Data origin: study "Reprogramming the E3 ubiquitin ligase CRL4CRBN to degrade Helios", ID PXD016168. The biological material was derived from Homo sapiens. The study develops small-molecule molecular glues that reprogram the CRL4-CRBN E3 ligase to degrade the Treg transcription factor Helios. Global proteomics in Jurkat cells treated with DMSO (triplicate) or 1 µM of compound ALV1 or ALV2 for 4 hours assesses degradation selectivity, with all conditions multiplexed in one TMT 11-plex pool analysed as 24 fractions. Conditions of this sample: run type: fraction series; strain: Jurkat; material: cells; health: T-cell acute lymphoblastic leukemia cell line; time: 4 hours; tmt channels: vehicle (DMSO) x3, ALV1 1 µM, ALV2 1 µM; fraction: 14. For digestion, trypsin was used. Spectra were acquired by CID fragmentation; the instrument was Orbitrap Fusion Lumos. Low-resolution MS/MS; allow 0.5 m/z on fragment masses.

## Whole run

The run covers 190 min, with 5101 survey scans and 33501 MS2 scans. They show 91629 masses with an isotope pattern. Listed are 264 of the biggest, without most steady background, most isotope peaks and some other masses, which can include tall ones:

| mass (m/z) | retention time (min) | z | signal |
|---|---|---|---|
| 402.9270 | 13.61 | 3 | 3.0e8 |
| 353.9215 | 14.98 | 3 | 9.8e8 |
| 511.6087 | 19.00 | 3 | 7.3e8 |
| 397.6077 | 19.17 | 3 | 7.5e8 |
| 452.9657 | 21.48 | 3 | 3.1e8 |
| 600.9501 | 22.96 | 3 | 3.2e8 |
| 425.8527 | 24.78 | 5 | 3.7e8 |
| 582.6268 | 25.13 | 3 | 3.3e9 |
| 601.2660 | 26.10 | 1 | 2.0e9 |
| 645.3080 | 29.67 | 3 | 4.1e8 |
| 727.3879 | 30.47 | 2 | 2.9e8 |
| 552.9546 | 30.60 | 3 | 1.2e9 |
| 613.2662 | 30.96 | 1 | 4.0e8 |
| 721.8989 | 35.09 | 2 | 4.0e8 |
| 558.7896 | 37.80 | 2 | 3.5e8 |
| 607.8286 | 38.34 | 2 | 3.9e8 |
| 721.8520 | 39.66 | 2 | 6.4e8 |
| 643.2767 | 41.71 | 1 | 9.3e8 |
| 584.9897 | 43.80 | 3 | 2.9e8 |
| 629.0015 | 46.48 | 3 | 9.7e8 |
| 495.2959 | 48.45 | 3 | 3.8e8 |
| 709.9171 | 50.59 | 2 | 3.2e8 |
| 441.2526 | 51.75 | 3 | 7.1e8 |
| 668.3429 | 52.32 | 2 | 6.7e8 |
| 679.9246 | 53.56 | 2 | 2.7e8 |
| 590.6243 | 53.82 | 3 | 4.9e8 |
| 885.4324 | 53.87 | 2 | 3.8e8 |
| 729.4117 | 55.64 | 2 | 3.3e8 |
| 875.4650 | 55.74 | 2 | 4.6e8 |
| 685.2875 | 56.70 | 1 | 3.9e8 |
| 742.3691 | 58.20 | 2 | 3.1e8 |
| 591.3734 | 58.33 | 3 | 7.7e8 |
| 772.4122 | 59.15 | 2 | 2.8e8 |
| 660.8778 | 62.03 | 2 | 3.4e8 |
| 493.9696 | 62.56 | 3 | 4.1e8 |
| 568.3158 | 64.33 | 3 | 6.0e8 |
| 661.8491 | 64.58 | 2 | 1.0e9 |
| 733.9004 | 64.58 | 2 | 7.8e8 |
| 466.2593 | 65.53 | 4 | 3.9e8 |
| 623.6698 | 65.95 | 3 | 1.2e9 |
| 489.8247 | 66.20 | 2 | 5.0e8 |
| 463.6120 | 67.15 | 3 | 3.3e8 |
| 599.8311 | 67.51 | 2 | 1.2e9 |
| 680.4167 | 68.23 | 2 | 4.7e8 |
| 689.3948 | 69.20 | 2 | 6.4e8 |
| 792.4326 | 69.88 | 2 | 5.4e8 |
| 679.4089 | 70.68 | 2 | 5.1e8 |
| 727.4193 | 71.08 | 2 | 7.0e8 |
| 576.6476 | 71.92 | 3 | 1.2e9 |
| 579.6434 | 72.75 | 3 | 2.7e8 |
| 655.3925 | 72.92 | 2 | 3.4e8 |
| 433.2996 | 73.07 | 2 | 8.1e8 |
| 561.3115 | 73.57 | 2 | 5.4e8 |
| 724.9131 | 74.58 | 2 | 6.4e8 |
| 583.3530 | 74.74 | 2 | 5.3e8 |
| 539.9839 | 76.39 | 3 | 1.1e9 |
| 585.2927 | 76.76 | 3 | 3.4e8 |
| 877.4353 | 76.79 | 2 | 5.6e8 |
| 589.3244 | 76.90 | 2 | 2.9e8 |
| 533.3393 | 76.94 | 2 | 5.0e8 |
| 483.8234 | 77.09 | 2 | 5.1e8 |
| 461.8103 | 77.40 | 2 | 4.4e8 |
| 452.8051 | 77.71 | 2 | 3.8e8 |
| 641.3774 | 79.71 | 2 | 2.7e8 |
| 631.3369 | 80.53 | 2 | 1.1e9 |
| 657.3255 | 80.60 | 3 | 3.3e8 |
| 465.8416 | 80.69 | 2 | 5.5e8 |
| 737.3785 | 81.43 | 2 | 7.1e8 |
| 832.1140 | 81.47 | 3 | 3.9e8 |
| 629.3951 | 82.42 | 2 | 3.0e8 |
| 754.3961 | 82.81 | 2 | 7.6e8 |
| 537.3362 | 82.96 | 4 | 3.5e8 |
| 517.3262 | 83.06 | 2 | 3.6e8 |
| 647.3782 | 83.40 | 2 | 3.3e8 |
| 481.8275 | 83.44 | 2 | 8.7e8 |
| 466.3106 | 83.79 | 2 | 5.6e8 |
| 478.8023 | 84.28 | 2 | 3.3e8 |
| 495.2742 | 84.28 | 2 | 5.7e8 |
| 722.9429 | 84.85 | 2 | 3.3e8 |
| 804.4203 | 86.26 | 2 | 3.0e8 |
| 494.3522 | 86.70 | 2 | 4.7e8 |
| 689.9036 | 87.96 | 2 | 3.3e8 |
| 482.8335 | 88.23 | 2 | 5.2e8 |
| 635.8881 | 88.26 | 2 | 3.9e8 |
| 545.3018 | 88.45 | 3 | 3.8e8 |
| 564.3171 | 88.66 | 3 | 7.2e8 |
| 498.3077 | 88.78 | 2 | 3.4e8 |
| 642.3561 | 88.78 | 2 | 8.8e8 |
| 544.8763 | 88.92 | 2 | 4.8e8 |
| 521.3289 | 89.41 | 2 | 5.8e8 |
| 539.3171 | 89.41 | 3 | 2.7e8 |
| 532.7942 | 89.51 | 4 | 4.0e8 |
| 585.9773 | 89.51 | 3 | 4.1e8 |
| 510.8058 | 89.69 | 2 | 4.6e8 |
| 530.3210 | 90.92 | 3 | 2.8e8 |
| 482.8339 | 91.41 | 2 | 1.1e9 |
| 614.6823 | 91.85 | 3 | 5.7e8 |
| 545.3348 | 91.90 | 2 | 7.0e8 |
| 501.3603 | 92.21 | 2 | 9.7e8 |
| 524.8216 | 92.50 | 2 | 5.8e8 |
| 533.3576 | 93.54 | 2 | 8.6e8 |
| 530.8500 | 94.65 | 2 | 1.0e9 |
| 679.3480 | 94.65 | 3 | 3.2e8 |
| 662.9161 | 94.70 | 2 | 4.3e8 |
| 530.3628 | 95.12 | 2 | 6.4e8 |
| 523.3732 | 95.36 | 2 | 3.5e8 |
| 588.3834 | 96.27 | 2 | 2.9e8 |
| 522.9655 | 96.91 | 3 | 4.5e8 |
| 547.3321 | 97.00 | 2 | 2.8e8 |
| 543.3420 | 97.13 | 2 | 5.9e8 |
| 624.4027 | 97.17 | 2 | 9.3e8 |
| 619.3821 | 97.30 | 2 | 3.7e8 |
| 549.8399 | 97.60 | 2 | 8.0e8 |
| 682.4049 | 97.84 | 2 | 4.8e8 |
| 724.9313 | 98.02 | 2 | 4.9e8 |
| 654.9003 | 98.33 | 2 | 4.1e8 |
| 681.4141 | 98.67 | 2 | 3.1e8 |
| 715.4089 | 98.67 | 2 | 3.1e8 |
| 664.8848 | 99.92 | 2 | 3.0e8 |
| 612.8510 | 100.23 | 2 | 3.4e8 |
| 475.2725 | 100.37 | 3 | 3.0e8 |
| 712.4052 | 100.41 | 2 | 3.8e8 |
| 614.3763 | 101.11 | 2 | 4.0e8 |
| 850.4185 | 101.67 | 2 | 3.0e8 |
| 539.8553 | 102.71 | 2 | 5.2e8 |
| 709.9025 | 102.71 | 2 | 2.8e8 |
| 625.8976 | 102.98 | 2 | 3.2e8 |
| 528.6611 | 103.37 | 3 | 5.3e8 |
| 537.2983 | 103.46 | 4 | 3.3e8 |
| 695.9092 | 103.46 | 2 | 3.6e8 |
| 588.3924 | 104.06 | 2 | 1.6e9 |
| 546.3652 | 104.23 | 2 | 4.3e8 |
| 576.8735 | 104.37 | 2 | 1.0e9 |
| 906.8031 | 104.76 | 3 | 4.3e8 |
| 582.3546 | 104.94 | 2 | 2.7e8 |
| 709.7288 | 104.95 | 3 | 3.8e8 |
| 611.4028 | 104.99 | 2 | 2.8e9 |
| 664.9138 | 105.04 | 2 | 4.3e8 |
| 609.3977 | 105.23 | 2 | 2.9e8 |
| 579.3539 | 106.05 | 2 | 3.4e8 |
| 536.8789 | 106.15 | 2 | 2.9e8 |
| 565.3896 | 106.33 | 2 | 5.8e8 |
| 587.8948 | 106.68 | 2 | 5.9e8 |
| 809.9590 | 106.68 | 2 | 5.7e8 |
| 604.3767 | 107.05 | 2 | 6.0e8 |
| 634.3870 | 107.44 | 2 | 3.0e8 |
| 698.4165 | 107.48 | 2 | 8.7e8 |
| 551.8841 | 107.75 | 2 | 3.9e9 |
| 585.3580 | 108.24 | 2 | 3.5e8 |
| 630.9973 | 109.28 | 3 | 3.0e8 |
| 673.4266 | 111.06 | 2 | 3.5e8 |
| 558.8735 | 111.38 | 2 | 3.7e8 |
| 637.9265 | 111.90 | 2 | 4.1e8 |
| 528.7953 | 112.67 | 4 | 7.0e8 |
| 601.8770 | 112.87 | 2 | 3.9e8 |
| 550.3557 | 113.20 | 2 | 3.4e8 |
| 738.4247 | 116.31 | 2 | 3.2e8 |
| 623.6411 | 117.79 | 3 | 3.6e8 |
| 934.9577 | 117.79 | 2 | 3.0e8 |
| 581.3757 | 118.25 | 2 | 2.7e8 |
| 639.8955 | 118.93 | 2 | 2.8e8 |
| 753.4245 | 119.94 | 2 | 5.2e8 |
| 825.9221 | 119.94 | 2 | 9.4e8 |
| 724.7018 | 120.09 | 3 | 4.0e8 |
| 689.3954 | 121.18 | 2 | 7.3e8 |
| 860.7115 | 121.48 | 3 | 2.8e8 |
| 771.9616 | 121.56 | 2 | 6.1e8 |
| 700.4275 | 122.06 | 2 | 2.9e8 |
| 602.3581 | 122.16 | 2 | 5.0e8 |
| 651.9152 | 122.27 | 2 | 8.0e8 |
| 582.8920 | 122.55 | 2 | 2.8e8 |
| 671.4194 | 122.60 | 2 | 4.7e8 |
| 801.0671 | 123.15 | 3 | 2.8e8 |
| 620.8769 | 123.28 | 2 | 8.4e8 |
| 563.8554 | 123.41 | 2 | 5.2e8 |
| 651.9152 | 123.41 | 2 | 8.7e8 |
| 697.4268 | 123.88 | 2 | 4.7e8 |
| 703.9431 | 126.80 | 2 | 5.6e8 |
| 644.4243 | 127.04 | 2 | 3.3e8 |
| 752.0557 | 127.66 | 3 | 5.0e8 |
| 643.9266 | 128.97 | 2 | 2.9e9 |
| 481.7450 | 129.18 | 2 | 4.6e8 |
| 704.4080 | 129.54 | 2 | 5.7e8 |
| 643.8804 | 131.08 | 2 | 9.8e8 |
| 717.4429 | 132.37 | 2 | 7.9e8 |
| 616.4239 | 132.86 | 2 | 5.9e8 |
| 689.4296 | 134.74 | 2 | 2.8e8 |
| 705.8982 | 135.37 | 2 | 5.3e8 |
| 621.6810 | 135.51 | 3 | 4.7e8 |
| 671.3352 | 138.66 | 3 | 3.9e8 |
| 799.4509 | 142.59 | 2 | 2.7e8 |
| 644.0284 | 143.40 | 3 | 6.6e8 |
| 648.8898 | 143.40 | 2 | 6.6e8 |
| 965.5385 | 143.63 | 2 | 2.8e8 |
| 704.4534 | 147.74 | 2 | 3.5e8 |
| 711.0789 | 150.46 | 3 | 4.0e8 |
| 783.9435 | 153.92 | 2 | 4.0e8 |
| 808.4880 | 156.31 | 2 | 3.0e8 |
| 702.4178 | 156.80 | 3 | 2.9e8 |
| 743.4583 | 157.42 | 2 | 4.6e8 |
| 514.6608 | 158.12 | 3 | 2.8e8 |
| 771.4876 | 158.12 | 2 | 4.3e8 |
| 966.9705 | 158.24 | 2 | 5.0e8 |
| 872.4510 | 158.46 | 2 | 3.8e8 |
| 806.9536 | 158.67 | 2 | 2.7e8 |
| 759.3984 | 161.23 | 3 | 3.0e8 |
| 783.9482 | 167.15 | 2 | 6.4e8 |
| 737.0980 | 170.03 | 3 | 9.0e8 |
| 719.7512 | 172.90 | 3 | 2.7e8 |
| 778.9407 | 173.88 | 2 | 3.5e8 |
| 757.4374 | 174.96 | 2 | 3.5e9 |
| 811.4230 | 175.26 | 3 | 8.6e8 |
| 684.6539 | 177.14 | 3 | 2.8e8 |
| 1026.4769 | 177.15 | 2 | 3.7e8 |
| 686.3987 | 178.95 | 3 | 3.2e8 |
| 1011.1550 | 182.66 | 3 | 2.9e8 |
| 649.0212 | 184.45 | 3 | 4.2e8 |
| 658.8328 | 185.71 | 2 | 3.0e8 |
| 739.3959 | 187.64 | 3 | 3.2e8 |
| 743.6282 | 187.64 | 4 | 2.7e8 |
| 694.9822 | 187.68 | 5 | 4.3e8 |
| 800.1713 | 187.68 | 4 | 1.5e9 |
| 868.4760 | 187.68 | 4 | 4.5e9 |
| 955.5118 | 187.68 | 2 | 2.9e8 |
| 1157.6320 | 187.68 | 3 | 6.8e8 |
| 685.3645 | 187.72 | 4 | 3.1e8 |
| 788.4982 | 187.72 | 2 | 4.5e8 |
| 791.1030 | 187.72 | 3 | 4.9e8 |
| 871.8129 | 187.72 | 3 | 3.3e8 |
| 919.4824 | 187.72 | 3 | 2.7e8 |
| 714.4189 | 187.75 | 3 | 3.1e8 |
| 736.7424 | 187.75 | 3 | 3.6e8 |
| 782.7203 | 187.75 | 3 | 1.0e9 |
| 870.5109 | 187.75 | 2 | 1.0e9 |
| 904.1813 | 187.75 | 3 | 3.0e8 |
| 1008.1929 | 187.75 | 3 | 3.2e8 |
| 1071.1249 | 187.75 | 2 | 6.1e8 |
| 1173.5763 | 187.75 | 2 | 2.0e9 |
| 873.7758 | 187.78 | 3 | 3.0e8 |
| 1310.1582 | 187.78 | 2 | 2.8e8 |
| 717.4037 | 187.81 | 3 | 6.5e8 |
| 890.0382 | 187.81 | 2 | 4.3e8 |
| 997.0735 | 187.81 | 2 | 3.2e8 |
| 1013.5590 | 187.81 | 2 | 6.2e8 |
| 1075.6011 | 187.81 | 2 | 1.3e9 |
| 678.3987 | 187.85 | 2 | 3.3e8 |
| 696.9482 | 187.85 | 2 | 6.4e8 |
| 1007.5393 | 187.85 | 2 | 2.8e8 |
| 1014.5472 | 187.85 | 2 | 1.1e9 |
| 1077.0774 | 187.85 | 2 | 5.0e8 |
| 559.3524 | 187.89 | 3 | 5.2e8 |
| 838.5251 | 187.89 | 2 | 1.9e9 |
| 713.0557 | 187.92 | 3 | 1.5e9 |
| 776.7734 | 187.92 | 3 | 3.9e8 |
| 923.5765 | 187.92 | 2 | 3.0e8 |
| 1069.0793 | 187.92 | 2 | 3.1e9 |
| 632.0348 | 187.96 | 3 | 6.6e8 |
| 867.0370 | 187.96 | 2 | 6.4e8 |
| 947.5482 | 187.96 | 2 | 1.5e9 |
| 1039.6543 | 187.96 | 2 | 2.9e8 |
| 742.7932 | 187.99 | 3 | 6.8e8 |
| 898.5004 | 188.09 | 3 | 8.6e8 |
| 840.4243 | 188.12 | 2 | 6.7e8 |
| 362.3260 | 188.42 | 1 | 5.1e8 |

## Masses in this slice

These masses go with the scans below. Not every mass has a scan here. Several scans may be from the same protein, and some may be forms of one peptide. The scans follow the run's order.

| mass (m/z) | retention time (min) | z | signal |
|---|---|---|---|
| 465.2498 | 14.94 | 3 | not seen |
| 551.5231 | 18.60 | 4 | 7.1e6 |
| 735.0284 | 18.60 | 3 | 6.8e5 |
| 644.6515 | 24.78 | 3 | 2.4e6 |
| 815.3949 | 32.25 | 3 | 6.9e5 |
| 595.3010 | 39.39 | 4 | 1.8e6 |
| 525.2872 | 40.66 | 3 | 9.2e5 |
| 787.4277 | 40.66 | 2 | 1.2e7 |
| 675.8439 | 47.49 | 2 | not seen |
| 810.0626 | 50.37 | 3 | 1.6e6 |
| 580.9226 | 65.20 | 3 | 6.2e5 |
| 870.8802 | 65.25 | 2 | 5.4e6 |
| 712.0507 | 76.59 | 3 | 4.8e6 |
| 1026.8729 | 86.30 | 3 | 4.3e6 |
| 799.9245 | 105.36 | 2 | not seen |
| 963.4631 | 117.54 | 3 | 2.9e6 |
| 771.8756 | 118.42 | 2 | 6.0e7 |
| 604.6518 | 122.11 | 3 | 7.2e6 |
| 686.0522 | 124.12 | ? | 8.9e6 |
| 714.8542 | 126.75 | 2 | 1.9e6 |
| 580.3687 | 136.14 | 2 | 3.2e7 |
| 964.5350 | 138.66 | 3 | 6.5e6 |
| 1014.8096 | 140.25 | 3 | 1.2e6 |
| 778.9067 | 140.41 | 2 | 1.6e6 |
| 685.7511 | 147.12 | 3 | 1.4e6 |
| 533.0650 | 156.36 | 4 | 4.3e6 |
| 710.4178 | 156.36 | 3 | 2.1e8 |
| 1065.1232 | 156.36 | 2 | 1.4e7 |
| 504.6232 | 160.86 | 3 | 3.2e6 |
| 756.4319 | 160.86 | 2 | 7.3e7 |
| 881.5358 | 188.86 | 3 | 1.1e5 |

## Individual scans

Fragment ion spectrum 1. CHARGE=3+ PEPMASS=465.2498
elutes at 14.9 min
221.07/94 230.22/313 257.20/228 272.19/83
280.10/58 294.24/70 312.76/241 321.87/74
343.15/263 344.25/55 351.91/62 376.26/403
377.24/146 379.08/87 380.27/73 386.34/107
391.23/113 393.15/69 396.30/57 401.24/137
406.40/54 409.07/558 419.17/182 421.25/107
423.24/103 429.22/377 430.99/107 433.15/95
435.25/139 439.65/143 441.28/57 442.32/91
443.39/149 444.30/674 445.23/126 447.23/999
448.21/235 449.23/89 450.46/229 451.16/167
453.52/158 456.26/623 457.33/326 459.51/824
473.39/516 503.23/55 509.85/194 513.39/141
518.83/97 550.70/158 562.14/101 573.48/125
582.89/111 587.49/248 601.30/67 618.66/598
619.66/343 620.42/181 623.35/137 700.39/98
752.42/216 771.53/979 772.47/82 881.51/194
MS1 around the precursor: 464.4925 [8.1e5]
What it could be:
#1 (+229.16)-YTEEEHK(+229.16): 0.98
Peak identities: 376.26 [y1], 513.39 [y2], 321.87 [y3²⁺], 771.53 [y4], 386.34 [y4²⁺], 451.16 [y5²⁺], 393.15 [b1], 623.35 [b3], 752.42 [b4], 881.51 [b5], 441.28 [b5²⁺], 509.85 [b6²⁺], 459.51 [p-H2O³⁺], 377.24 [y1 isotope], 772.47 [y4 isotope]

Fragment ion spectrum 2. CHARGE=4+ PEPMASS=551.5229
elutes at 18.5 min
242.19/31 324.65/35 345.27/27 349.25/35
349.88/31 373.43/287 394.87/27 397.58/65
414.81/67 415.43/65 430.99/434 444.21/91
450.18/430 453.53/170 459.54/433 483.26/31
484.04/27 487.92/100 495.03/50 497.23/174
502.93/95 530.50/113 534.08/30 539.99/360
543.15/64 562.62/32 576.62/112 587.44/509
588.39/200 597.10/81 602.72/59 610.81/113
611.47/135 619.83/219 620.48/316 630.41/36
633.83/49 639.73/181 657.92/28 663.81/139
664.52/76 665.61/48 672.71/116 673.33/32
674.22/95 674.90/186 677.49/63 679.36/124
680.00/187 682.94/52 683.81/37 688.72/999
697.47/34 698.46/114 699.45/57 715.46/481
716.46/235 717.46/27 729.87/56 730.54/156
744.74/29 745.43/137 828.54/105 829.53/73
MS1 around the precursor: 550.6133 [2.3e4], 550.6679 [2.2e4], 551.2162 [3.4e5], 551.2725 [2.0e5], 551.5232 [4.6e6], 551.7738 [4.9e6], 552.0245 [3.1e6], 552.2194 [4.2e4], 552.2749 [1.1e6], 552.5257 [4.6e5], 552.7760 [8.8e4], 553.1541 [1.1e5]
What it could be:
#1 (+229.16)-DREDDQYSHLQGNQLR: 0.99
Peak identities: 530.50 [y4], 587.44 [y5], 715.46 [y6], 828.54 [y7], 672.71 [y11²⁺], 729.87 [y12²⁺], 345.27 [b1], 630.41 [b3], 745.43 [b4], 373.43 [b4²⁺], 430.99 [b5²⁺], 576.62 [b7²⁺], 619.83 [b8²⁺], 688.72 [b9²⁺], 459.54 [b9³⁺], 497.23 [b10³⁺], 539.99 [b11³⁺], 697.47 [y6-H2O], 698.46 [y6-NH3], 610.81 [b8-H2O²⁺], 679.36 [b9-H2O²⁺], 588.39 [y5 isotope], 699.45 [y6-NH3 isotope], 716.46 [y6 isotope]

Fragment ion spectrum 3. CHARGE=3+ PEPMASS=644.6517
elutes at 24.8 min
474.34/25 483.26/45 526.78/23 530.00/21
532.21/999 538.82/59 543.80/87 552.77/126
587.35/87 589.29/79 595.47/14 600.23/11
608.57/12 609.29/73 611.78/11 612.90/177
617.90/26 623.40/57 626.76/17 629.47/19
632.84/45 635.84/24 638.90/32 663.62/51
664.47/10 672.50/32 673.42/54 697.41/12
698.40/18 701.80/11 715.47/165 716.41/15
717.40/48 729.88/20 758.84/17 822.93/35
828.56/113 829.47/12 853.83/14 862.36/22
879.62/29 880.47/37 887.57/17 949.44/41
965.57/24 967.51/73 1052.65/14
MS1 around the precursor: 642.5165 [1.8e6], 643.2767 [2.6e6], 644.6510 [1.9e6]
Compared with scan 2, this peptide measures about 271.13 Da lighter. Shared peaks include that scan's y5, y6, y7, y11²⁺ and y12²⁺. Shifted by that mass, divided by the ion's charge: scan 2's b4 to 474.34 (b2 here), b9²⁺ to 552.77 (b7²⁺ here).
What it could be:
#1 (+229.16)-EDDQYSHLQGNQLR: 0.99
Peak identities: 587.35 [y5], 715.47 [y6], 828.56 [y7], 965.57 [y8], 483.26 [y8²⁺], 1052.65 [y9], 526.78 [y9²⁺], 672.50 [y11²⁺], 729.88 [y12²⁺], 474.34 [b2], 589.29 [b3], 717.40 [b4], 880.47 [b5], 967.51 [b6], 552.77 [b7²⁺], 609.29 [b8²⁺], 673.42 [b9²⁺], 822.93 [b12²⁺], 879.62 [b13²⁺], 862.36 [b5-H2O], 949.44 [b6-H2O], 543.80 [b7-H2O²⁺], 716.41 [y6 isotope], 829.47 [y7 isotope]

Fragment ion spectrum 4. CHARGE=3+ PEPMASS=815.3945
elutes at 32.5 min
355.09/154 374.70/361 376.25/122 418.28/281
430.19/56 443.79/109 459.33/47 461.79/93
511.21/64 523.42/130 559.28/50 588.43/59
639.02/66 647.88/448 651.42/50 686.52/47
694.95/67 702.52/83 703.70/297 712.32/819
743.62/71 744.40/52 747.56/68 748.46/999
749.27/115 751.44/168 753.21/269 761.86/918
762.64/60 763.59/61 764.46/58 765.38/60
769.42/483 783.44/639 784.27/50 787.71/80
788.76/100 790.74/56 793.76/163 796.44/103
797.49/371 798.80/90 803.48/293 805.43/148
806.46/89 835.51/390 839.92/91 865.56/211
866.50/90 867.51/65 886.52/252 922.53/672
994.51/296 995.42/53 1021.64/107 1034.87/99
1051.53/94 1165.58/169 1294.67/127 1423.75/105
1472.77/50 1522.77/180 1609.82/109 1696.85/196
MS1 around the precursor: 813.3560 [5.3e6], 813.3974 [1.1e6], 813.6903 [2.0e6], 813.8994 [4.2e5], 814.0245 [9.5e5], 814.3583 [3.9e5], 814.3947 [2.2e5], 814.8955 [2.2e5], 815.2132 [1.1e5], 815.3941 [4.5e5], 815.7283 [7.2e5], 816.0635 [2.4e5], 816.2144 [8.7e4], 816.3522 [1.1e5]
What it could be:
#1 (+229.16)-TQENYEGNEEVSSPQM(+15.99)K(+229.16): 0.99
Peak identities: 376.25 [y1], 523.42 [y2], 651.42 [y3], 748.46 [y4], 374.70 [y4²⁺], 835.51 [y5], 418.28 [y5²⁺], 922.53 [y6], 461.79 [y6²⁺], 1021.64 [y7], 511.21 [y7²⁺], 790.74 [y12²⁺], 459.33 [b2], 588.43 [b3], 702.52 [b4], 865.56 [b5], 994.51 [b6], 1051.53 [b7], 1165.58 [b8], 1294.67 [b9], 647.88 [b9²⁺], 1423.75 [b10], 712.32 [b10²⁺], 1522.77 [b11], 761.86 [b11²⁺], 1609.82 [b12], 805.43 [b12²⁺], 1696.85 [b13], 1034.87 [b16²⁺], 639.02 [b9-H2O²⁺], 796.44 [b12-H2O²⁺], 839.92 [b13-H2O²⁺], 749.27 [y4 isotope], 866.50 [b5 isotope], 995.42 [b6 isotope]

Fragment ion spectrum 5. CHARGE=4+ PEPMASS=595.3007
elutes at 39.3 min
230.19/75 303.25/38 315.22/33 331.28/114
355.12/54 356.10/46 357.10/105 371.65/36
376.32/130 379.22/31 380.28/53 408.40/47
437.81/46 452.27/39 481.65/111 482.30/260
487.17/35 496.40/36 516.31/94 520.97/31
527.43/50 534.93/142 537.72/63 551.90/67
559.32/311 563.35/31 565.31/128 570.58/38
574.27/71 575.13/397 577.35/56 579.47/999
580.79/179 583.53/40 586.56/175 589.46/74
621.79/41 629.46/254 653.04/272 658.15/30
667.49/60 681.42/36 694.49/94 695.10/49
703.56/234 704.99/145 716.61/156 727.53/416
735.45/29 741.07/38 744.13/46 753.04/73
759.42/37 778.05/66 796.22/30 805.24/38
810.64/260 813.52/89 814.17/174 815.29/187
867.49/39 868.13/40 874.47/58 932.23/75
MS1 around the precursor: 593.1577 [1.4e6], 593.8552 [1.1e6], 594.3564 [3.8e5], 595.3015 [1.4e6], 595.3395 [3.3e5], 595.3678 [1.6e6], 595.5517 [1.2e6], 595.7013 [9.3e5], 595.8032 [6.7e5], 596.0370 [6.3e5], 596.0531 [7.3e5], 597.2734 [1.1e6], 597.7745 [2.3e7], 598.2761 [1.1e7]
What it could be:
#1 (+229.16)-K(+229.16)VEWTSDTVDNEHM(+15.99)GR: 0.99
Peak identities: 379.22 [y3], 516.31 [y4], 759.42 [y6], 874.47 [y7], 487.17 [y8²⁺], 537.72 [y9²⁺], 815.29 [b3], 653.04 [b7²⁺], 703.56 [b8²⁺], 753.04 [b9²⁺], 810.64 [b10²⁺], 867.49 [b11²⁺], 932.23 [b12²⁺], 716.61 [b14³⁺], 694.49 [b8-H2O²⁺], 559.32 [a1]

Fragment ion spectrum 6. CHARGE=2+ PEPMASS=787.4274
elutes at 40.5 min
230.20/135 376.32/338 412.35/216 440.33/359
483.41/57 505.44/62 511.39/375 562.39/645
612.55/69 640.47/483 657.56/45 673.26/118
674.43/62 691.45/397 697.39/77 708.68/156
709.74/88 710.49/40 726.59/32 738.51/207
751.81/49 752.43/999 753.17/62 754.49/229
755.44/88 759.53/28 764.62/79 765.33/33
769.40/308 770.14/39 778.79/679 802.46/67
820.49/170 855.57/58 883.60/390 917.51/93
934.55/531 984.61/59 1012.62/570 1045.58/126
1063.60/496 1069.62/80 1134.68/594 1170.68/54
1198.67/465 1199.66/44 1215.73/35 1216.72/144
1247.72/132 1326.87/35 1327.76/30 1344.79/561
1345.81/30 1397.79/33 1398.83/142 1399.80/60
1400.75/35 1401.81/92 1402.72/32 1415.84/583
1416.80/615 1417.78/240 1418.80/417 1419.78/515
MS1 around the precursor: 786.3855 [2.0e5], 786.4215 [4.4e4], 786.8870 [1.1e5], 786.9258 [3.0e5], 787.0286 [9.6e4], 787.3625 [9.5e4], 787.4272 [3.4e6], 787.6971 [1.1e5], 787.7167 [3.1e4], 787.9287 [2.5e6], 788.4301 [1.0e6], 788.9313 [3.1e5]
What it could be:
#1 (+229.16)-PLAENEEGEK(+229.16): 0.99
Peak identities: 376.32 [y1], 505.44 [y2], 562.39 [y3], 691.45 [y4], 820.49 [y5], 934.55 [y6], 1063.60 [y7], 1134.68 [y8], 1247.72 [y9], 440.33 [b2], 511.39 [b3], 640.47 [b4], 754.49 [b5], 883.60 [b6], 1012.62 [b7], 1069.62 [b8], 1198.67 [b9], 802.46 [y5-H2O], 917.51 [y6-NH3], 1045.58 [y7-H2O], 412.35 [a2], 483.41 [a3], 612.55 [a4], 726.59 [a5], 855.57 [a6], 984.61 [a7], 1170.68 [a9], 778.79 [p-H2O²⁺], 755.44 [b5 isotope], 1199.66 [b9 isotope]

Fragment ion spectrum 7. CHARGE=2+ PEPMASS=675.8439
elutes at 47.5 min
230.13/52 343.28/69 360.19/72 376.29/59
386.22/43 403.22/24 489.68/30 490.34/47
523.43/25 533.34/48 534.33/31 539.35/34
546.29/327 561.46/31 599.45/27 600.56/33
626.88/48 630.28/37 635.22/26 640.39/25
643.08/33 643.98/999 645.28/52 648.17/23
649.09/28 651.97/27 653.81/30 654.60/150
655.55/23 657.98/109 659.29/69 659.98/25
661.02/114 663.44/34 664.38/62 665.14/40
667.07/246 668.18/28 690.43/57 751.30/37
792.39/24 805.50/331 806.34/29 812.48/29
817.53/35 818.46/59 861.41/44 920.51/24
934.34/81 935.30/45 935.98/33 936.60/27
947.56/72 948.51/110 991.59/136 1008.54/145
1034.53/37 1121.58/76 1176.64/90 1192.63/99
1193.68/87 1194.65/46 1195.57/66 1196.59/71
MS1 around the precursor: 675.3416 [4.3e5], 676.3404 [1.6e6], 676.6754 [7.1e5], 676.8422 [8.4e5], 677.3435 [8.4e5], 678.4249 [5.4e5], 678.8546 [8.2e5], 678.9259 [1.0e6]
What it could be:
#1 (+229.16)-IFAQ(+0.98)DGEGQR: 0.99
Peak identities: 360.19 [y3], 546.29 [y5], 861.41 [y8], 1008.54 [y9], 343.28 [b1], 490.34 [b2], 561.46 [b3], 690.43 [b4], 805.50 [b5], 991.59 [b7], 1176.64 [b9], 533.34 [a3], 667.07 [p-H2O²⁺], 806.34 [b5 isotope]

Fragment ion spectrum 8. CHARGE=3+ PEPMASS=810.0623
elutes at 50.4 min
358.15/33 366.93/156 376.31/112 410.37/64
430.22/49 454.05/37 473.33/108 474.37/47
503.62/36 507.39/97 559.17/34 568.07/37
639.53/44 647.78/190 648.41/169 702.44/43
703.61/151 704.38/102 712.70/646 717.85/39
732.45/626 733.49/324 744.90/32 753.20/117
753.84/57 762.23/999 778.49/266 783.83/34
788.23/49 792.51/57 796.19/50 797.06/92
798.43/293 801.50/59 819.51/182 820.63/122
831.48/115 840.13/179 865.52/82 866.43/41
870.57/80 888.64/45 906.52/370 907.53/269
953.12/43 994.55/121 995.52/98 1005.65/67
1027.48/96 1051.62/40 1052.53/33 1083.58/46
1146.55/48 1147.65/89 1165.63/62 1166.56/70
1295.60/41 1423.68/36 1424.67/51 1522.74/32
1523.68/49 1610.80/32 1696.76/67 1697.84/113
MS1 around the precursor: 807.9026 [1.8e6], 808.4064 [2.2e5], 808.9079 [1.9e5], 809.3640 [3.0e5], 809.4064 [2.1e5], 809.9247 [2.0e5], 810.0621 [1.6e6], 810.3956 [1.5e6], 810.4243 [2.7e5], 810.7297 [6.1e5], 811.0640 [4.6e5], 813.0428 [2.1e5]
Against scan 4, this peptide measures about 16.00 Da lighter. Recurring here: scan 4's b8, b9²⁺, b10, b10²⁺, b11, b11²⁺, b13 and y1. Shifted by that mass, divided by the ion's charge: that scan's y2 to 507.39, y4 to 732.45, y4²⁺ to 366.93, y5 to 819.51, y5²⁺ to 410.37.
What it could be:
#1 (+229.16)-TQENYEGNEEVSSPQMK(+229.16): 0.99
Peak identities: 376.31 [y1], 507.39 [y2], 732.45 [y4], 366.93 [y4²⁺], 819.51 [y5], 410.37 [y5²⁺], 906.52 [y6], 1005.65 [y7], 568.07 [y8²⁺], 717.85 [y11²⁺], 702.44 [b4], 865.52 [b5], 994.55 [b6], 1051.62 [b7], 1165.63 [b8], 647.78 [b9²⁺], 1423.68 [b10], 712.70 [b10²⁺], 1522.74 [b11], 762.23 [b11²⁺], 1696.76 [b13], 801.50 [y5-H2O], 1147.65 [b8-H2O], 703.61 [b10-H2O²⁺], 840.13 [b13-H2O²⁺], 733.49 [y4 isotope], 820.63 [y5 isotope], 866.43 [b5 isotope], 907.53 [y6 isotope], 995.52 [b6 isotope], 1052.53 [b7 isotope]

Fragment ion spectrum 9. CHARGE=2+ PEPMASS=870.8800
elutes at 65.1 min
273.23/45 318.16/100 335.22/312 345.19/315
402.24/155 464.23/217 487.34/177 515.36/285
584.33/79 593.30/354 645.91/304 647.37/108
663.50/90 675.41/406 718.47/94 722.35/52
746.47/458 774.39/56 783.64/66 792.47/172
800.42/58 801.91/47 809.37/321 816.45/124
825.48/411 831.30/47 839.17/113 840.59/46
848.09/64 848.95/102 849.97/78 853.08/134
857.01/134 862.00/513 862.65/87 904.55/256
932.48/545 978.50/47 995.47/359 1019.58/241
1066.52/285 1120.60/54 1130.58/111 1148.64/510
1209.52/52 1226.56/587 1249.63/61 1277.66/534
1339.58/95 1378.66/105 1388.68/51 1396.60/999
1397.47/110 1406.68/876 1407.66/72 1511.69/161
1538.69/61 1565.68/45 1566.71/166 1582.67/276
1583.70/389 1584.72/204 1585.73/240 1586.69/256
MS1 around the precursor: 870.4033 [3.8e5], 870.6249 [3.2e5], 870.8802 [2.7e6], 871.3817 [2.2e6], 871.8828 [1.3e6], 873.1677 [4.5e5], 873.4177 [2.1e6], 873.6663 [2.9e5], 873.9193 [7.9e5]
What it could be:
#1 (+229.16)-DGLC(+57.02)AWSEEEC(+57.02)R: 0.99
Peak identities: 335.22 [y2], 464.23 [y3], 593.30 [y4], 722.35 [y5], 809.37 [y6], 995.47 [y7], 1066.52 [y8], 1226.56 [y9], 1339.58 [y10], 1396.60 [y11], 345.19 [b1], 402.24 [b2], 515.36 [b3], 675.41 [b4], 746.47 [b5], 932.48 [b6], 1019.58 [b7], 1148.64 [b8], 1277.66 [b9], 1406.68 [b10], 1566.71 [b11], 318.16 [y2-NH3], 978.50 [y7-NH3], 1209.52 [y9-NH3], 1130.58 [b8-H2O], 1388.68 [b10-H2O], 487.34 [a3], 647.37 [a4], 718.47 [a5], 904.55 [a6], 1120.60 [a8], 1249.63 [a9], 1538.69 [a11], 1378.66 [y11-H2O or a10], 862.00 [p-H2O²⁺], 1397.47 [y11 isotope], 1407.66 [b10 isotope]

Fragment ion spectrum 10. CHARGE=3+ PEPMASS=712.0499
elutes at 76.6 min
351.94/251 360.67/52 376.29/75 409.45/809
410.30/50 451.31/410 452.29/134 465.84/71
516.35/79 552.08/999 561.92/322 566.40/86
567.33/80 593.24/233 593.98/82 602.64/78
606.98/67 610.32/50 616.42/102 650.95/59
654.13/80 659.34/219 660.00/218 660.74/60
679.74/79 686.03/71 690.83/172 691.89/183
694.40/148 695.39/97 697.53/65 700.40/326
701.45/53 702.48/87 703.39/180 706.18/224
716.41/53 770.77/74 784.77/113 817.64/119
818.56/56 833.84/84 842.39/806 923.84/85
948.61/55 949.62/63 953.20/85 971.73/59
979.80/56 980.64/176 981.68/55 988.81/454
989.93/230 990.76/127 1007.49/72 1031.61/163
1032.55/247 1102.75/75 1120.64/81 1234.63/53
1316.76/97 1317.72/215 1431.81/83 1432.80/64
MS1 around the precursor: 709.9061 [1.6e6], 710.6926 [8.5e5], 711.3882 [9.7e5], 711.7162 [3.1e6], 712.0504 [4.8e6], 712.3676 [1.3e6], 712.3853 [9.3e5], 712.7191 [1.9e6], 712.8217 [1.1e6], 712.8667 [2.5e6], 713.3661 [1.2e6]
What it could be:
#1 (+229.16)-K(+229.16)DDLGDTNLHDYLR selected as M+1: 0.95
#2 (+229.16)-K(+229.16)DDLGDTN(+0.98)LHDYLR: 0.05
Peak identities for the first candidate: 451.31 [y3], 566.40 [y4], 703.39 [y5], 1031.61 [y8], 1316.76 [y11], 1431.81 [y12], 702.48 [b2], 351.94 [b2²⁺], 817.64 [b3], 409.45 [b3²⁺], 1102.75 [b6], 552.08 [b6²⁺], 1317.72 [b8], 784.77 [b10²⁺], 842.39 [b11²⁺], 561.92 [b11³⁺], 923.84 [b12²⁺], 616.42 [b12³⁺], 452.29 [y3 isotope], 818.56 [b3 isotope], 1432.80 [y12 isotope]

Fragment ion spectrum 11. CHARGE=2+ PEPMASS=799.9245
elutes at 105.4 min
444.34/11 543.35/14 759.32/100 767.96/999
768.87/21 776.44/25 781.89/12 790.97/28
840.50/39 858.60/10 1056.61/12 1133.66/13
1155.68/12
What it could be:
#1 (+229.16)-TIVTDVFQGSM(+15.99)R: 0.90
Peak identities: 444.34 [b2], 759.32 [b5], 858.60 [b6], 1133.66 [b8], 790.97 [p-H2O²⁺]

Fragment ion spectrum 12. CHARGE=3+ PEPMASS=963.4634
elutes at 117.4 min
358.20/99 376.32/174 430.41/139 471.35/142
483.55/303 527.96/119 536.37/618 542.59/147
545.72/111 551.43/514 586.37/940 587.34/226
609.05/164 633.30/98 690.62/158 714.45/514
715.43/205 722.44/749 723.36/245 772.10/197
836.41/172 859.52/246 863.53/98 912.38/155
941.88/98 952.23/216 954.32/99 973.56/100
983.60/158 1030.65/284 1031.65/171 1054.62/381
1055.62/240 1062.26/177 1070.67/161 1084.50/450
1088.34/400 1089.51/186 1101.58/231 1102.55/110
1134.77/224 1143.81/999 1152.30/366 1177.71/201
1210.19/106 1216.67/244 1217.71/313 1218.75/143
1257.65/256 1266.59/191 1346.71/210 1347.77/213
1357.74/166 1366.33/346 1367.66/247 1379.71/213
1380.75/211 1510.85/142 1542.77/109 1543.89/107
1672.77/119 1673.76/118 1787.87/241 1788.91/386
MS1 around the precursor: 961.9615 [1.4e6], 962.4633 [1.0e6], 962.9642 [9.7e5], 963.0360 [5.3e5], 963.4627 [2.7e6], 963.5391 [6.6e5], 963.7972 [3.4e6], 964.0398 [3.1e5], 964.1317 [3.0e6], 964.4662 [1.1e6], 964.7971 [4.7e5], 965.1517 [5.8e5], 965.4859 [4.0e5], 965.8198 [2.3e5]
What it could be:
#1 (+229.16)-QLDQPTAAYEYYDAGNHWC(+57.02)K(+229.16): 0.99
Peak identities: 376.32 [y1], 536.37 [y2], 722.44 [y3], 859.52 [y4], 430.41 [y4²⁺], 973.56 [y5], 1030.65 [y6], 1101.58 [y7], 551.43 [y7²⁺], 1216.67 [y8], 609.05 [y8²⁺], 1379.71 [y9], 690.62 [y9²⁺], 1542.77 [y10], 772.10 [y10²⁺], 836.41 [y11²⁺], 1088.34 [y16²⁺], 1152.30 [y17²⁺], 358.20 [b1], 471.35 [b2], 586.37 [b3], 714.45 [b4], 983.60 [b7], 1054.62 [b8], 527.96 [b8²⁺], 1217.71 [b9], 1346.71 [b10], 1672.77 [b12], 1787.87 [b13], 587.34 [b3 isotope], 715.43 [b4 isotope], 723.36 [y3 isotope], 1031.65 [y6 isotope], 1055.62 [b8 isotope], 1102.55 [y7 isotope], 1218.75 [b9 isotope], 1347.77 [b10 isotope], 1380.75 [y9 isotope], 1543.89 [y10 isotope], 1673.76 [b12 isotope]

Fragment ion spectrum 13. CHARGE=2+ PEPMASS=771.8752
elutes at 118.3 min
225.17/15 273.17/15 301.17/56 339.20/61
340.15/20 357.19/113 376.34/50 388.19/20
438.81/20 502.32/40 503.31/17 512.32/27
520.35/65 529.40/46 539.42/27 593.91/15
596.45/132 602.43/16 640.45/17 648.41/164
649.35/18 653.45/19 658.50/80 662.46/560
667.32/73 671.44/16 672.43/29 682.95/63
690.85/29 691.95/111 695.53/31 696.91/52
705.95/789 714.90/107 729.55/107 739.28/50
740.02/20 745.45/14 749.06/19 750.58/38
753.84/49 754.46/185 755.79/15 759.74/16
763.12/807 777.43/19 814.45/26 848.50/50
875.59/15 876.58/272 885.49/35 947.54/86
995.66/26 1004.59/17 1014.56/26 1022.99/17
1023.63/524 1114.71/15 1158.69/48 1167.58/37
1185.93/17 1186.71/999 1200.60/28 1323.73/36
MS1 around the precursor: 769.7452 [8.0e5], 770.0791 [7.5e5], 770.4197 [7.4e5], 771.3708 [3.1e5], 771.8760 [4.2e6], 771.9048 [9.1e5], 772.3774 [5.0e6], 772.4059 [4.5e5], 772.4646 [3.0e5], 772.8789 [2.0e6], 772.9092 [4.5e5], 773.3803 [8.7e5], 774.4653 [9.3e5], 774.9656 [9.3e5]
What it could be:
#1 (+229.16)-LGEEAFFYHSN: 0.99
Peak identities: 357.19 [y3], 520.35 [y4], 667.32 [y5], 814.45 [y6], 885.49 [y7], 1014.56 [y8], 1200.60 [y10], 529.40 [b3], 658.50 [b4], 729.55 [b5], 876.58 [b6], 1023.63 [b7], 1186.71 [b8], 1323.73 [b9], 662.46 [b9²⁺], 705.95 [b10²⁺], 339.20 [y3-H2O], 502.32 [y4-H2O], 640.45 [b4-H2O], 848.50 [a6], 995.66 [a7], 1158.69 [a8], 763.12 [p-H2O²⁺]

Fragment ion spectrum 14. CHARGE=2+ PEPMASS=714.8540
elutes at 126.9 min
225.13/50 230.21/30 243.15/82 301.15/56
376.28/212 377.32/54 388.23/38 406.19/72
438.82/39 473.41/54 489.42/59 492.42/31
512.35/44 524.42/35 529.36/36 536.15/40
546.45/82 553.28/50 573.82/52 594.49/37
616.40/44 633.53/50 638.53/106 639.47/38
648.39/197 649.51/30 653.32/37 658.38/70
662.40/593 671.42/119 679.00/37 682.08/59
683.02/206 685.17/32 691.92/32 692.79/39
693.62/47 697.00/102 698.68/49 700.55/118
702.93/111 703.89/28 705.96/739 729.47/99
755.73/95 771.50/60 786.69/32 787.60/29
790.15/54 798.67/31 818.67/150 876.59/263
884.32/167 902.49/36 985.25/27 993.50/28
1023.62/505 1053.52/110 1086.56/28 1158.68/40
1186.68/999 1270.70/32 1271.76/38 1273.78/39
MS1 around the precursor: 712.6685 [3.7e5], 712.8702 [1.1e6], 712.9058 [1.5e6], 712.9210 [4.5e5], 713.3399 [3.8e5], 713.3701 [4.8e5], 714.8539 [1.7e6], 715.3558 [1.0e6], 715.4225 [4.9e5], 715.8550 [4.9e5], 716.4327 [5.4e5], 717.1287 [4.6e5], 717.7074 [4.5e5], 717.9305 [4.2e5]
Relative to scan 13, this peptide measures about 114.04 Da lighter. Recurring here: that scan's b3, b4, b5, b6, b7, b8 and b9²⁺. Shifted by that mass: scan 13's y3 to 243.15 (y2 here), y4 to 406.19 (y3 here), y5 to 553.28 (y4 here), y6 to 700.55 (y5 here), y7 to 771.50 (y6 here).
What it could be:
#1 (+229.16)-LGEEAFFYHS: 0.99
Peak identities: 243.15 [y2], 406.19 [y3], 553.28 [y4], 700.55 [y5], 771.50 [y6], 1086.56 [y9], 529.36 [b3], 658.38 [b4], 729.47 [b5], 876.59 [b6], 1023.62 [b7], 1186.68 [b8], 662.40 [b9²⁺], 225.13 [y2-H2O], 388.23 [y3-H2O], 1158.68 [a8], 705.96 [p-H2O²⁺]

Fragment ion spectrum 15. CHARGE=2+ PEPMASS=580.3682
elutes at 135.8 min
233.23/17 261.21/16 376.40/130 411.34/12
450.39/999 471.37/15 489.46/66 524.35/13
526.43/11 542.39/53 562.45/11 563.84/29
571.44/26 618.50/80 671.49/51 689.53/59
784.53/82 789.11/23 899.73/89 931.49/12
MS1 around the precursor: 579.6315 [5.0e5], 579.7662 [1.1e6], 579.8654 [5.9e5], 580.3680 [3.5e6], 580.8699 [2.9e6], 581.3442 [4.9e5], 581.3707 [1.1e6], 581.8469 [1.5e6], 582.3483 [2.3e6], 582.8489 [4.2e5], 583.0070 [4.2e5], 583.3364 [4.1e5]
What it could be:
#1 FIPLAELK(+229.16): 0.99
Peak identities: 376.40 [y1], 489.46 [y2], 618.50 [y3], 689.53 [y4], 899.73 [y6], 450.39 [y6²⁺], 261.21 [b2], 542.39 [b5], 784.53 [b7], 233.23 [a2], 571.44 [p-H2O²⁺]

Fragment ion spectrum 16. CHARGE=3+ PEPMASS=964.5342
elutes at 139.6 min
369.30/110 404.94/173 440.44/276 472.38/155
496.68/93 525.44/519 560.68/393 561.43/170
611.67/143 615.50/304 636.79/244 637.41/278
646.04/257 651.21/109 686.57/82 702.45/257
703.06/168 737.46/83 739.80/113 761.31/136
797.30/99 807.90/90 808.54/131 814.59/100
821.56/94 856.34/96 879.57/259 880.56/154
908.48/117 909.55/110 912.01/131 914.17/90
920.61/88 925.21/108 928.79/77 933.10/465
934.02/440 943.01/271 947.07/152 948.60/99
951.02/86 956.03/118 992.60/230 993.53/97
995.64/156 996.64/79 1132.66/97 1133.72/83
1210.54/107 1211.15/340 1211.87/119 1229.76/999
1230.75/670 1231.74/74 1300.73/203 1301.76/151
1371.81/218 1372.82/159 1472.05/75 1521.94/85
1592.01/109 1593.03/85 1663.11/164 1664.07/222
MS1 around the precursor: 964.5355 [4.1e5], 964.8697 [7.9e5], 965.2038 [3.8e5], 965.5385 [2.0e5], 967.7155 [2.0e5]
What it could be:
#1 (+229.16)-ELPPAAAIGATSLVAAPHSSSSSPSK(+229.16): 0.99
Peak identities: 821.56 [y6], 908.48 [y7], 995.64 [y8], 1132.66 [y9], 1229.76 [y10], 1300.73 [y11], 651.21 [y11²⁺], 1371.81 [y12], 686.57 [y12²⁺], 1211.15 [y24²⁺], 472.38 [b2], 737.46 [b5], 808.54 [b6], 879.57 [b7], 525.44 [b9²⁺], 761.31 [b14²⁺], 1592.01 [b15], 1663.11 [b16], 560.68 [y3 or b10²⁺], 992.60 [b8 or b19²⁺], 880.56 [b7 isotope], 996.64 [y8 isotope], 1133.72 [y9 isotope], 1230.75 [y10 isotope], 1301.76 [y11 isotope], 1372.82 [y12 isotope], 1593.03 [b15 isotope]

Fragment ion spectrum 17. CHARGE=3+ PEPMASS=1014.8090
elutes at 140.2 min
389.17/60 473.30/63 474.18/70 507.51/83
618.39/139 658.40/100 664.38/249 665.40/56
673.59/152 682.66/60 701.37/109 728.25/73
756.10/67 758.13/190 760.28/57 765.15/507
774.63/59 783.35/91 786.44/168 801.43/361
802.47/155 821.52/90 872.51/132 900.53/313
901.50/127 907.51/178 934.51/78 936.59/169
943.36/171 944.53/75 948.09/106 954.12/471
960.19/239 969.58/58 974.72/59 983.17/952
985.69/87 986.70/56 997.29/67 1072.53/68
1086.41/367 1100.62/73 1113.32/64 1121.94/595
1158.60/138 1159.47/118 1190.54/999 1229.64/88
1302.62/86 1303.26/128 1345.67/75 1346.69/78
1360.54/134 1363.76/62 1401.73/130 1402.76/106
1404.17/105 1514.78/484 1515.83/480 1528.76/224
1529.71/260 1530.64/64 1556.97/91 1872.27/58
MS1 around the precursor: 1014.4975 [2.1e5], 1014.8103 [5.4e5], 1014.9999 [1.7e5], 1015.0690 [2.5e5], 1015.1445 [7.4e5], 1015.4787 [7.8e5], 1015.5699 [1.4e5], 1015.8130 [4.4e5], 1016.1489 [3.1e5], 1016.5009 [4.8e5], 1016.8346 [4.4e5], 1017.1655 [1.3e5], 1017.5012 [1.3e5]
What it could be:
#1 (+229.16)-DEALQNISADDLPDSASQAAHPQDSAF: 0.99
Peak identities: 664.38 [y6], 801.43 [y7], 1158.60 [y11], 1229.64 [y12], 1528.76 [y15], 765.15 [y15²⁺], 821.52 [y16²⁺], 936.59 [y18²⁺], 474.18 [b2], 658.40 [b4], 786.44 [b5], 900.53 [b6], 507.51 [b7²⁺], 1100.62 [b8], 1401.73 [b11], 701.37 [b11²⁺], 1514.78 [b12], 758.13 [b12²⁺], 907.51 [b15²⁺], 1086.41 [b19²⁺], 1121.94 [b20²⁺], 1190.54 [b21²⁺], 1302.62 [b23²⁺], 1360.54 [b24²⁺], 783.35 [y7-H2O], 756.10 [y15-H2O²⁺], 985.69 [a7], 872.51 [y8 or a6], 943.36 [y9 or b16²⁺], 665.40 [y6 isotope], 802.47 [y7 isotope], 901.50 [b6 isotope], 1159.47 [y11 isotope], 1402.76 [b11 isotope], 1515.83 [b12 isotope], 1529.71 [y15 isotope]

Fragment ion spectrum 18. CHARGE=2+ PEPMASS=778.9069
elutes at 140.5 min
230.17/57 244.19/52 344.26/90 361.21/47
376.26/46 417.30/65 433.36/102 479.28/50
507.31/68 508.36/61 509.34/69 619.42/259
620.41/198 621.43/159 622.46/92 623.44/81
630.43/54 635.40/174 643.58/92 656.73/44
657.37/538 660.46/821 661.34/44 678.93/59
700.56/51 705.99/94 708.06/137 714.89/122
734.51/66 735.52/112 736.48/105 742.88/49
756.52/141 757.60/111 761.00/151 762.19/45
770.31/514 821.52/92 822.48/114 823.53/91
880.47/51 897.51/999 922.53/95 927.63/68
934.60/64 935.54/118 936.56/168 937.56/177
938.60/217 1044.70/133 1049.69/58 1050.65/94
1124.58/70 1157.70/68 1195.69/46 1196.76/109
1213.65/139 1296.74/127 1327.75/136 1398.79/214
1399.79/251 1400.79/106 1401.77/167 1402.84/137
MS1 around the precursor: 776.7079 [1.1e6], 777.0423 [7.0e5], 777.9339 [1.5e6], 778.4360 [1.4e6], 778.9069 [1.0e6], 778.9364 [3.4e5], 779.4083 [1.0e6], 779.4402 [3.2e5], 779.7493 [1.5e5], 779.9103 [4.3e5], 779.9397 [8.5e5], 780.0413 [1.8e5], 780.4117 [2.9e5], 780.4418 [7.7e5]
What it could be:
#1 (+229.16)-NYQFDFLRPQ: 0.99
Peak identities: 244.19 [y2], 660.46 [y5], 922.53 [y7], 1050.65 [y8], 1213.65 [y9], 344.26 [b1], 507.31 [b2], 635.40 [b3], 897.51 [b5], 1044.70 [b6], 1157.70 [b7], 657.37 [b8²⁺], 705.99 [b9²⁺], 1195.69 [y9-H2O], 880.47 [b5-NH3], 1296.74 [b8-NH3], 479.28 [a2], 770.31 [p-H2O²⁺], 661.34 [y5 isotope]

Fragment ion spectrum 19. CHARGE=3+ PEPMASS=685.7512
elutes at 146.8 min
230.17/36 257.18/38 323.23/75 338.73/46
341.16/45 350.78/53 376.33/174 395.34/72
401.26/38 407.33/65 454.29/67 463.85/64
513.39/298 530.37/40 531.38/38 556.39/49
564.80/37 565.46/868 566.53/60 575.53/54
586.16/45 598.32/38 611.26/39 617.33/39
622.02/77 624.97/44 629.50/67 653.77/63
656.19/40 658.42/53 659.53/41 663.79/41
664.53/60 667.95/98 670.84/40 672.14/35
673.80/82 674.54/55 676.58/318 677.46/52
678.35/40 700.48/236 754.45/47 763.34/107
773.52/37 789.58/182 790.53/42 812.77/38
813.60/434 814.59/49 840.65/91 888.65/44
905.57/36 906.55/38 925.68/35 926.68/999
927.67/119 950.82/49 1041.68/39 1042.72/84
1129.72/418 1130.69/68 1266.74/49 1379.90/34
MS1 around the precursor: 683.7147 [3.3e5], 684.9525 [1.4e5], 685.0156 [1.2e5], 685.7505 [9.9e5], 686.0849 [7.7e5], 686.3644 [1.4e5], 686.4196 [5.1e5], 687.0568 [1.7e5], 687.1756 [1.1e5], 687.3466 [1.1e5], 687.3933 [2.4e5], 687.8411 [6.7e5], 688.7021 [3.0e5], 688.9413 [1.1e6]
What it could be:
#1 (+229.16)-LTGQALIPGSVIYHK(+229.16): 0.99
Peak identities: 376.33 [y1], 513.39 [y2], 676.58 [y3], 789.58 [y4], 395.34 [y4²⁺], 888.65 [y5], 1129.72 [y8], 565.46 [y8²⁺], 622.02 [y9²⁺], 629.50 [b4], 700.48 [b5], 813.60 [b6], 926.68 [b7], 463.85 [b7²⁺], 1379.90 [b12], 840.65 [b14²⁺], 624.97 [b11-H2O²⁺], 763.34 [b13-H2O²⁺], 677.46 [y3 isotope], 790.53 [y4 isotope], 814.59 [b6 isotope], 927.67 [b7 isotope], 1130.69 [y8 isotope]

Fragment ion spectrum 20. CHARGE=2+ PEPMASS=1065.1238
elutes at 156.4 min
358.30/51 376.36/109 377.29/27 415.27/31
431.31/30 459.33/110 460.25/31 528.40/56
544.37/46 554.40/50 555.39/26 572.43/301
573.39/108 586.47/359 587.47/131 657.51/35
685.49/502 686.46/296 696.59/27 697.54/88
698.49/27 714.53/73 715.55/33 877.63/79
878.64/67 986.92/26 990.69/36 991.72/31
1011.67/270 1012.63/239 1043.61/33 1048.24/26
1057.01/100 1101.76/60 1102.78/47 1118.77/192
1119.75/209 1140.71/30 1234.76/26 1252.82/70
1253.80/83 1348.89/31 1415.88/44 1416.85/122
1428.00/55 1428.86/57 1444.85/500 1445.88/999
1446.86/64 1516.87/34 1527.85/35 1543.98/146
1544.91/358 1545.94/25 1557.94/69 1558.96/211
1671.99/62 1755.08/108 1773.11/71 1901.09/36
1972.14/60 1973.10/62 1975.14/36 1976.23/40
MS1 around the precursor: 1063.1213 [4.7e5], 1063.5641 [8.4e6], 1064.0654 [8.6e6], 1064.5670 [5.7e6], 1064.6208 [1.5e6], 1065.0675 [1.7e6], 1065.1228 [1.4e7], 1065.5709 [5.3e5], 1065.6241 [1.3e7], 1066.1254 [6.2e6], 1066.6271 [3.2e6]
What it could be:
#1 (+229.16)-QTLLPNDQLYQPLK(+229.16): 0.99
Peak identities: 376.36 [y1], 586.47 [y3], 714.53 [y4], 877.63 [y5], 990.69 [y6], 1118.77 [y7], 1444.85 [y10], 1557.94 [y11], 459.33 [b2], 572.43 [b3], 685.49 [b4], 1011.67 [b7], 1252.82 [b9], 1415.88 [b10], 1543.98 [b11], 696.59 [y4-H2O], 697.54 [y4-NH3], 1101.76 [y7-NH3], 1755.08 [y13-NH3], 554.40 [b3-H2O], 1234.76 [b9-H2O], 431.31 [a2], 544.37 [a3], 657.51 [a4], 1057.01 [p-NH3²⁺], 377.29 [y1 isotope], 460.25 [b2 isotope], 573.39 [b3 isotope], 587.47 [y3 isotope], 686.46 [b4 isotope], 698.49 [y4-NH3 isotope], 715.55 [y4 isotope], 1102.78 [y7-NH3 isotope]

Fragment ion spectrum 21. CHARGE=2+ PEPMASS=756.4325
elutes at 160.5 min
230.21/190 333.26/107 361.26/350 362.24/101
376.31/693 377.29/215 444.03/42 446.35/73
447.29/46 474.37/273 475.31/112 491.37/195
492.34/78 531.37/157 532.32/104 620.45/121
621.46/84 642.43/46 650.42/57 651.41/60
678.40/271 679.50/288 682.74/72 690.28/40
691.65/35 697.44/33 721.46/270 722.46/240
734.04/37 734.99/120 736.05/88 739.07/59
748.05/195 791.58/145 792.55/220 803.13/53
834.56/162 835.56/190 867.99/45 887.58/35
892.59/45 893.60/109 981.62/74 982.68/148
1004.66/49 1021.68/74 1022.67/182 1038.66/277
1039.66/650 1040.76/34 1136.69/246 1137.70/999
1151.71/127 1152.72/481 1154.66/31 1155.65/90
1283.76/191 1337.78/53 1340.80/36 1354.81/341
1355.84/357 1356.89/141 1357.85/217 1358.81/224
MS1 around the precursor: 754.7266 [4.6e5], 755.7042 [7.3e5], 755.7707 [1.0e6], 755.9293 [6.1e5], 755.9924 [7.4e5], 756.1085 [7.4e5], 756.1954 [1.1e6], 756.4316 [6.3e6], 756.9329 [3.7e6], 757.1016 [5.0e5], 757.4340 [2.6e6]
What it could be:
#1 (+229.16)-MIGFLTEDK(+229.16): 0.99
Peak identities: 376.31 [y1], 491.37 [y2], 620.45 [y3], 721.46 [y4], 834.56 [y5], 981.62 [y6], 1038.66 [y7], 1151.71 [y8], 361.26 [b1], 474.37 [b2], 531.37 [b3], 678.40 [b4], 791.58 [b5], 892.59 [b6], 1136.69 [b8], 333.26 [a1], 446.35 [a2], 650.42 [a4], 362.24 [b1 isotope], 377.29 [y1 isotope], 475.31 [b2 isotope], 492.34 [y2 isotope]

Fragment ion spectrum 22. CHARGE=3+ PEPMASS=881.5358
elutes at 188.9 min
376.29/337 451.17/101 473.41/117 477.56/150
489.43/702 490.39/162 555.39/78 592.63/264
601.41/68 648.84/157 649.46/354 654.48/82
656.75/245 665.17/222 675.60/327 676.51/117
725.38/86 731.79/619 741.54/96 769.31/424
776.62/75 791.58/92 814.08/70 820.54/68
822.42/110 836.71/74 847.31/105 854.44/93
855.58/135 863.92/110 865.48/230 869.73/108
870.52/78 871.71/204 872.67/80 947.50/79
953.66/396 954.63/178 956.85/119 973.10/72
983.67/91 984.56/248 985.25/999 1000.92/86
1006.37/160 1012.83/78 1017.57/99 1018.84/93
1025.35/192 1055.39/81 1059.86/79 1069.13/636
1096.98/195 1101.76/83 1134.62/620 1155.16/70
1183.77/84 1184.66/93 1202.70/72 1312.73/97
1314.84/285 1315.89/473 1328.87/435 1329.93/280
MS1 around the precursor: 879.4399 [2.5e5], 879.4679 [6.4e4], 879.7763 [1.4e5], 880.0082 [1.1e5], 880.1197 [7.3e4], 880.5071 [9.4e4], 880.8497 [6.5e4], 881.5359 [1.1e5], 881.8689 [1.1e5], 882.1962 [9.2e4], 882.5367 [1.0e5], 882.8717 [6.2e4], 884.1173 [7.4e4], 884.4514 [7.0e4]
What it could be:
#1 (+229.16)-LNGQVLVFTLPLTDQVSVIK(+229.16): 0.90
Peak identities: 376.29 [y1], 489.43 [y2], 675.60 [y4], 1017.57 [y7], 1328.87 [y10], 665.17 [y10²⁺], 741.54 [b5], 854.44 [b6], 953.66 [b7], 477.56 [b7²⁺], 601.41 [b9²⁺], 1314.84 [b10], 984.56 [b16²⁺], 1134.62 [b19²⁺], 1183.77 [b9-H2O], 1184.66 [b9-NH3], 490.39 [y2 isotope], 676.51 [y4 isotope], 954.63 [b7 isotope], 1329.93 [y10 isotope]

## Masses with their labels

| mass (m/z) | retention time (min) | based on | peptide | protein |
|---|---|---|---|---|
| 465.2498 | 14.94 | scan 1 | (+229.16)-YTEEEHK(+229.16) | GIMAP4 |
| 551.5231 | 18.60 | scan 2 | (+229.16)-DREDDQYSHLQGNQLR | CD3G |
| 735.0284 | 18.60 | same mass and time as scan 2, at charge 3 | (+229.16)-DREDDQYSHLQGNQLR | CD3G |
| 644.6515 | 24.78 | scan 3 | (+229.16)-EDDQYSHLQGNQLR | CD3G |
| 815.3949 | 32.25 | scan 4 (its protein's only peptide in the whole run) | (+229.16)-TQENYEGNEEVSSPQM(+15.99)K(+229.16) | USP9Y (rests on one peptide) |
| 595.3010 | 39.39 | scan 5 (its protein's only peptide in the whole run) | (+229.16)-K(+229.16)VEWTSDTVDNEHM(+15.99)GR | PPP1R11 (rests on one peptide) |
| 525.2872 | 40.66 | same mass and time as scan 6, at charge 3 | (+229.16)-PLAENEEGEK(+229.16) | FAM114A2 |
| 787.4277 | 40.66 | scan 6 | (+229.16)-PLAENEEGEK(+229.16) | FAM114A2 |
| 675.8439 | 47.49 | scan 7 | (+229.16)-IFAQ(+0.98)DGEGQR | FLNB |
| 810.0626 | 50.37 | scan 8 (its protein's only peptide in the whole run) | (+229.16)-TQENYEGNEEVSSPQMK(+229.16) | USP9Y (rests on one peptide) |
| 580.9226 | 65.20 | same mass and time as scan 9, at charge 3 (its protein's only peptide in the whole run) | (+229.16)-DGLC(+57.02)AWSEEEC(+57.02)R | MIER2 (rests on one peptide) |
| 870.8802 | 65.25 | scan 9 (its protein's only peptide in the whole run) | (+229.16)-DGLC(+57.02)AWSEEEC(+57.02)R | MIER2 (rests on one peptide) |
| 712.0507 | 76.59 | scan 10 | (+229.16)-K(+229.16)DDLGDTNLHDYLR selected as M+1 | GIMAP4 |
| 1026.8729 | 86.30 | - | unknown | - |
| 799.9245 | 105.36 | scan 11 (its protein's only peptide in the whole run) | (+229.16)-TIVTDVFQGSM(+15.99)R | USP39 (rests on one peptide) |
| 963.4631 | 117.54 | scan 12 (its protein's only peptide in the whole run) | (+229.16)-QLDQPTAAYEYYDAGNHWC(+57.02)K(+229.16) | ZNF318 (rests on one peptide) |
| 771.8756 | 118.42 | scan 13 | (+229.16)-LGEEAFFYHSN | THYN1 |
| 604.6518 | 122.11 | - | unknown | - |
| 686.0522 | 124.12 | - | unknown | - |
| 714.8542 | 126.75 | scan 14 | (+229.16)-LGEEAFFYHS | THYN1 |
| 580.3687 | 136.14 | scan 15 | FIPLAELK(+229.16) | THYN1 |
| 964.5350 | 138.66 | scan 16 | (+229.16)-ELPPAAAIGATSLVAAPHSSSSSPSK(+229.16) | GAPVD1 |
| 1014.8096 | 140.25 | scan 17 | (+229.16)-DEALQNISADDLPDSASQAAHPQDSAF | GAPVD1 |
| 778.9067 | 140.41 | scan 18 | (+229.16)-NYQFDFLRPQ | SF3A1 |
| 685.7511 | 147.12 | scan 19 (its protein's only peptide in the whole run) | (+229.16)-LTGQALIPGSVIYHK(+229.16) | MTFMT (rests on one peptide) |
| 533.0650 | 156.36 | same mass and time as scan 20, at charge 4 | (+229.16)-QTLLPNDQLYQPLK(+229.16) | CD3G |
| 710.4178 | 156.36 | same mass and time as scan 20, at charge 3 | (+229.16)-QTLLPNDQLYQPLK(+229.16) | CD3G |
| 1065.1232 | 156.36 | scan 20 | (+229.16)-QTLLPNDQLYQPLK(+229.16) | CD3G |
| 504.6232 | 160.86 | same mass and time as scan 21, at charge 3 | (+229.16)-MIGFLTEDK(+229.16) | CD3G |
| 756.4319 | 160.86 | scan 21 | (+229.16)-MIGFLTEDK(+229.16) | CD3G |
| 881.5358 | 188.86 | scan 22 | (+229.16)-LNGQVLVFTLPLTDQVSVIK(+229.16) | SF3A1 |

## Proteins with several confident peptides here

- Scans 1 and 10: 2 peptides of GTPase IMAP family member 4 (GIMAP4, Q9NUV9). These scans cover residues 126-132 and 156-169 of its 329 residues.
- Scans 2, 3, 20 and 21: 4 peptides of T-cell surface glycoprotein CD3 gamma chain (CD3G, P09693). These scans cover residues 61-69 and 151-180 of its 182 residues.
- Scans 13, 14 and 15: 3 peptides of Thymocyte nuclear protein 1 (THYN1, Q9P016). These scans cover residues 107-117 and 172-179 of its 225 residues.
- Scans 16 and 17: 2 peptides of GTPase-activating protein and VPS9 domain-containing protein 1 (GAPVD1, Q14C86). These scans cover residues 928-953 and 1089-1115 of its 1478 residues.
- Scans 18 and 22: 2 peptides of Splicing factor 3A subunit 1 (SF3A1, Q15459). These scans cover residues 192-201 and 722-741 of its 793 residues.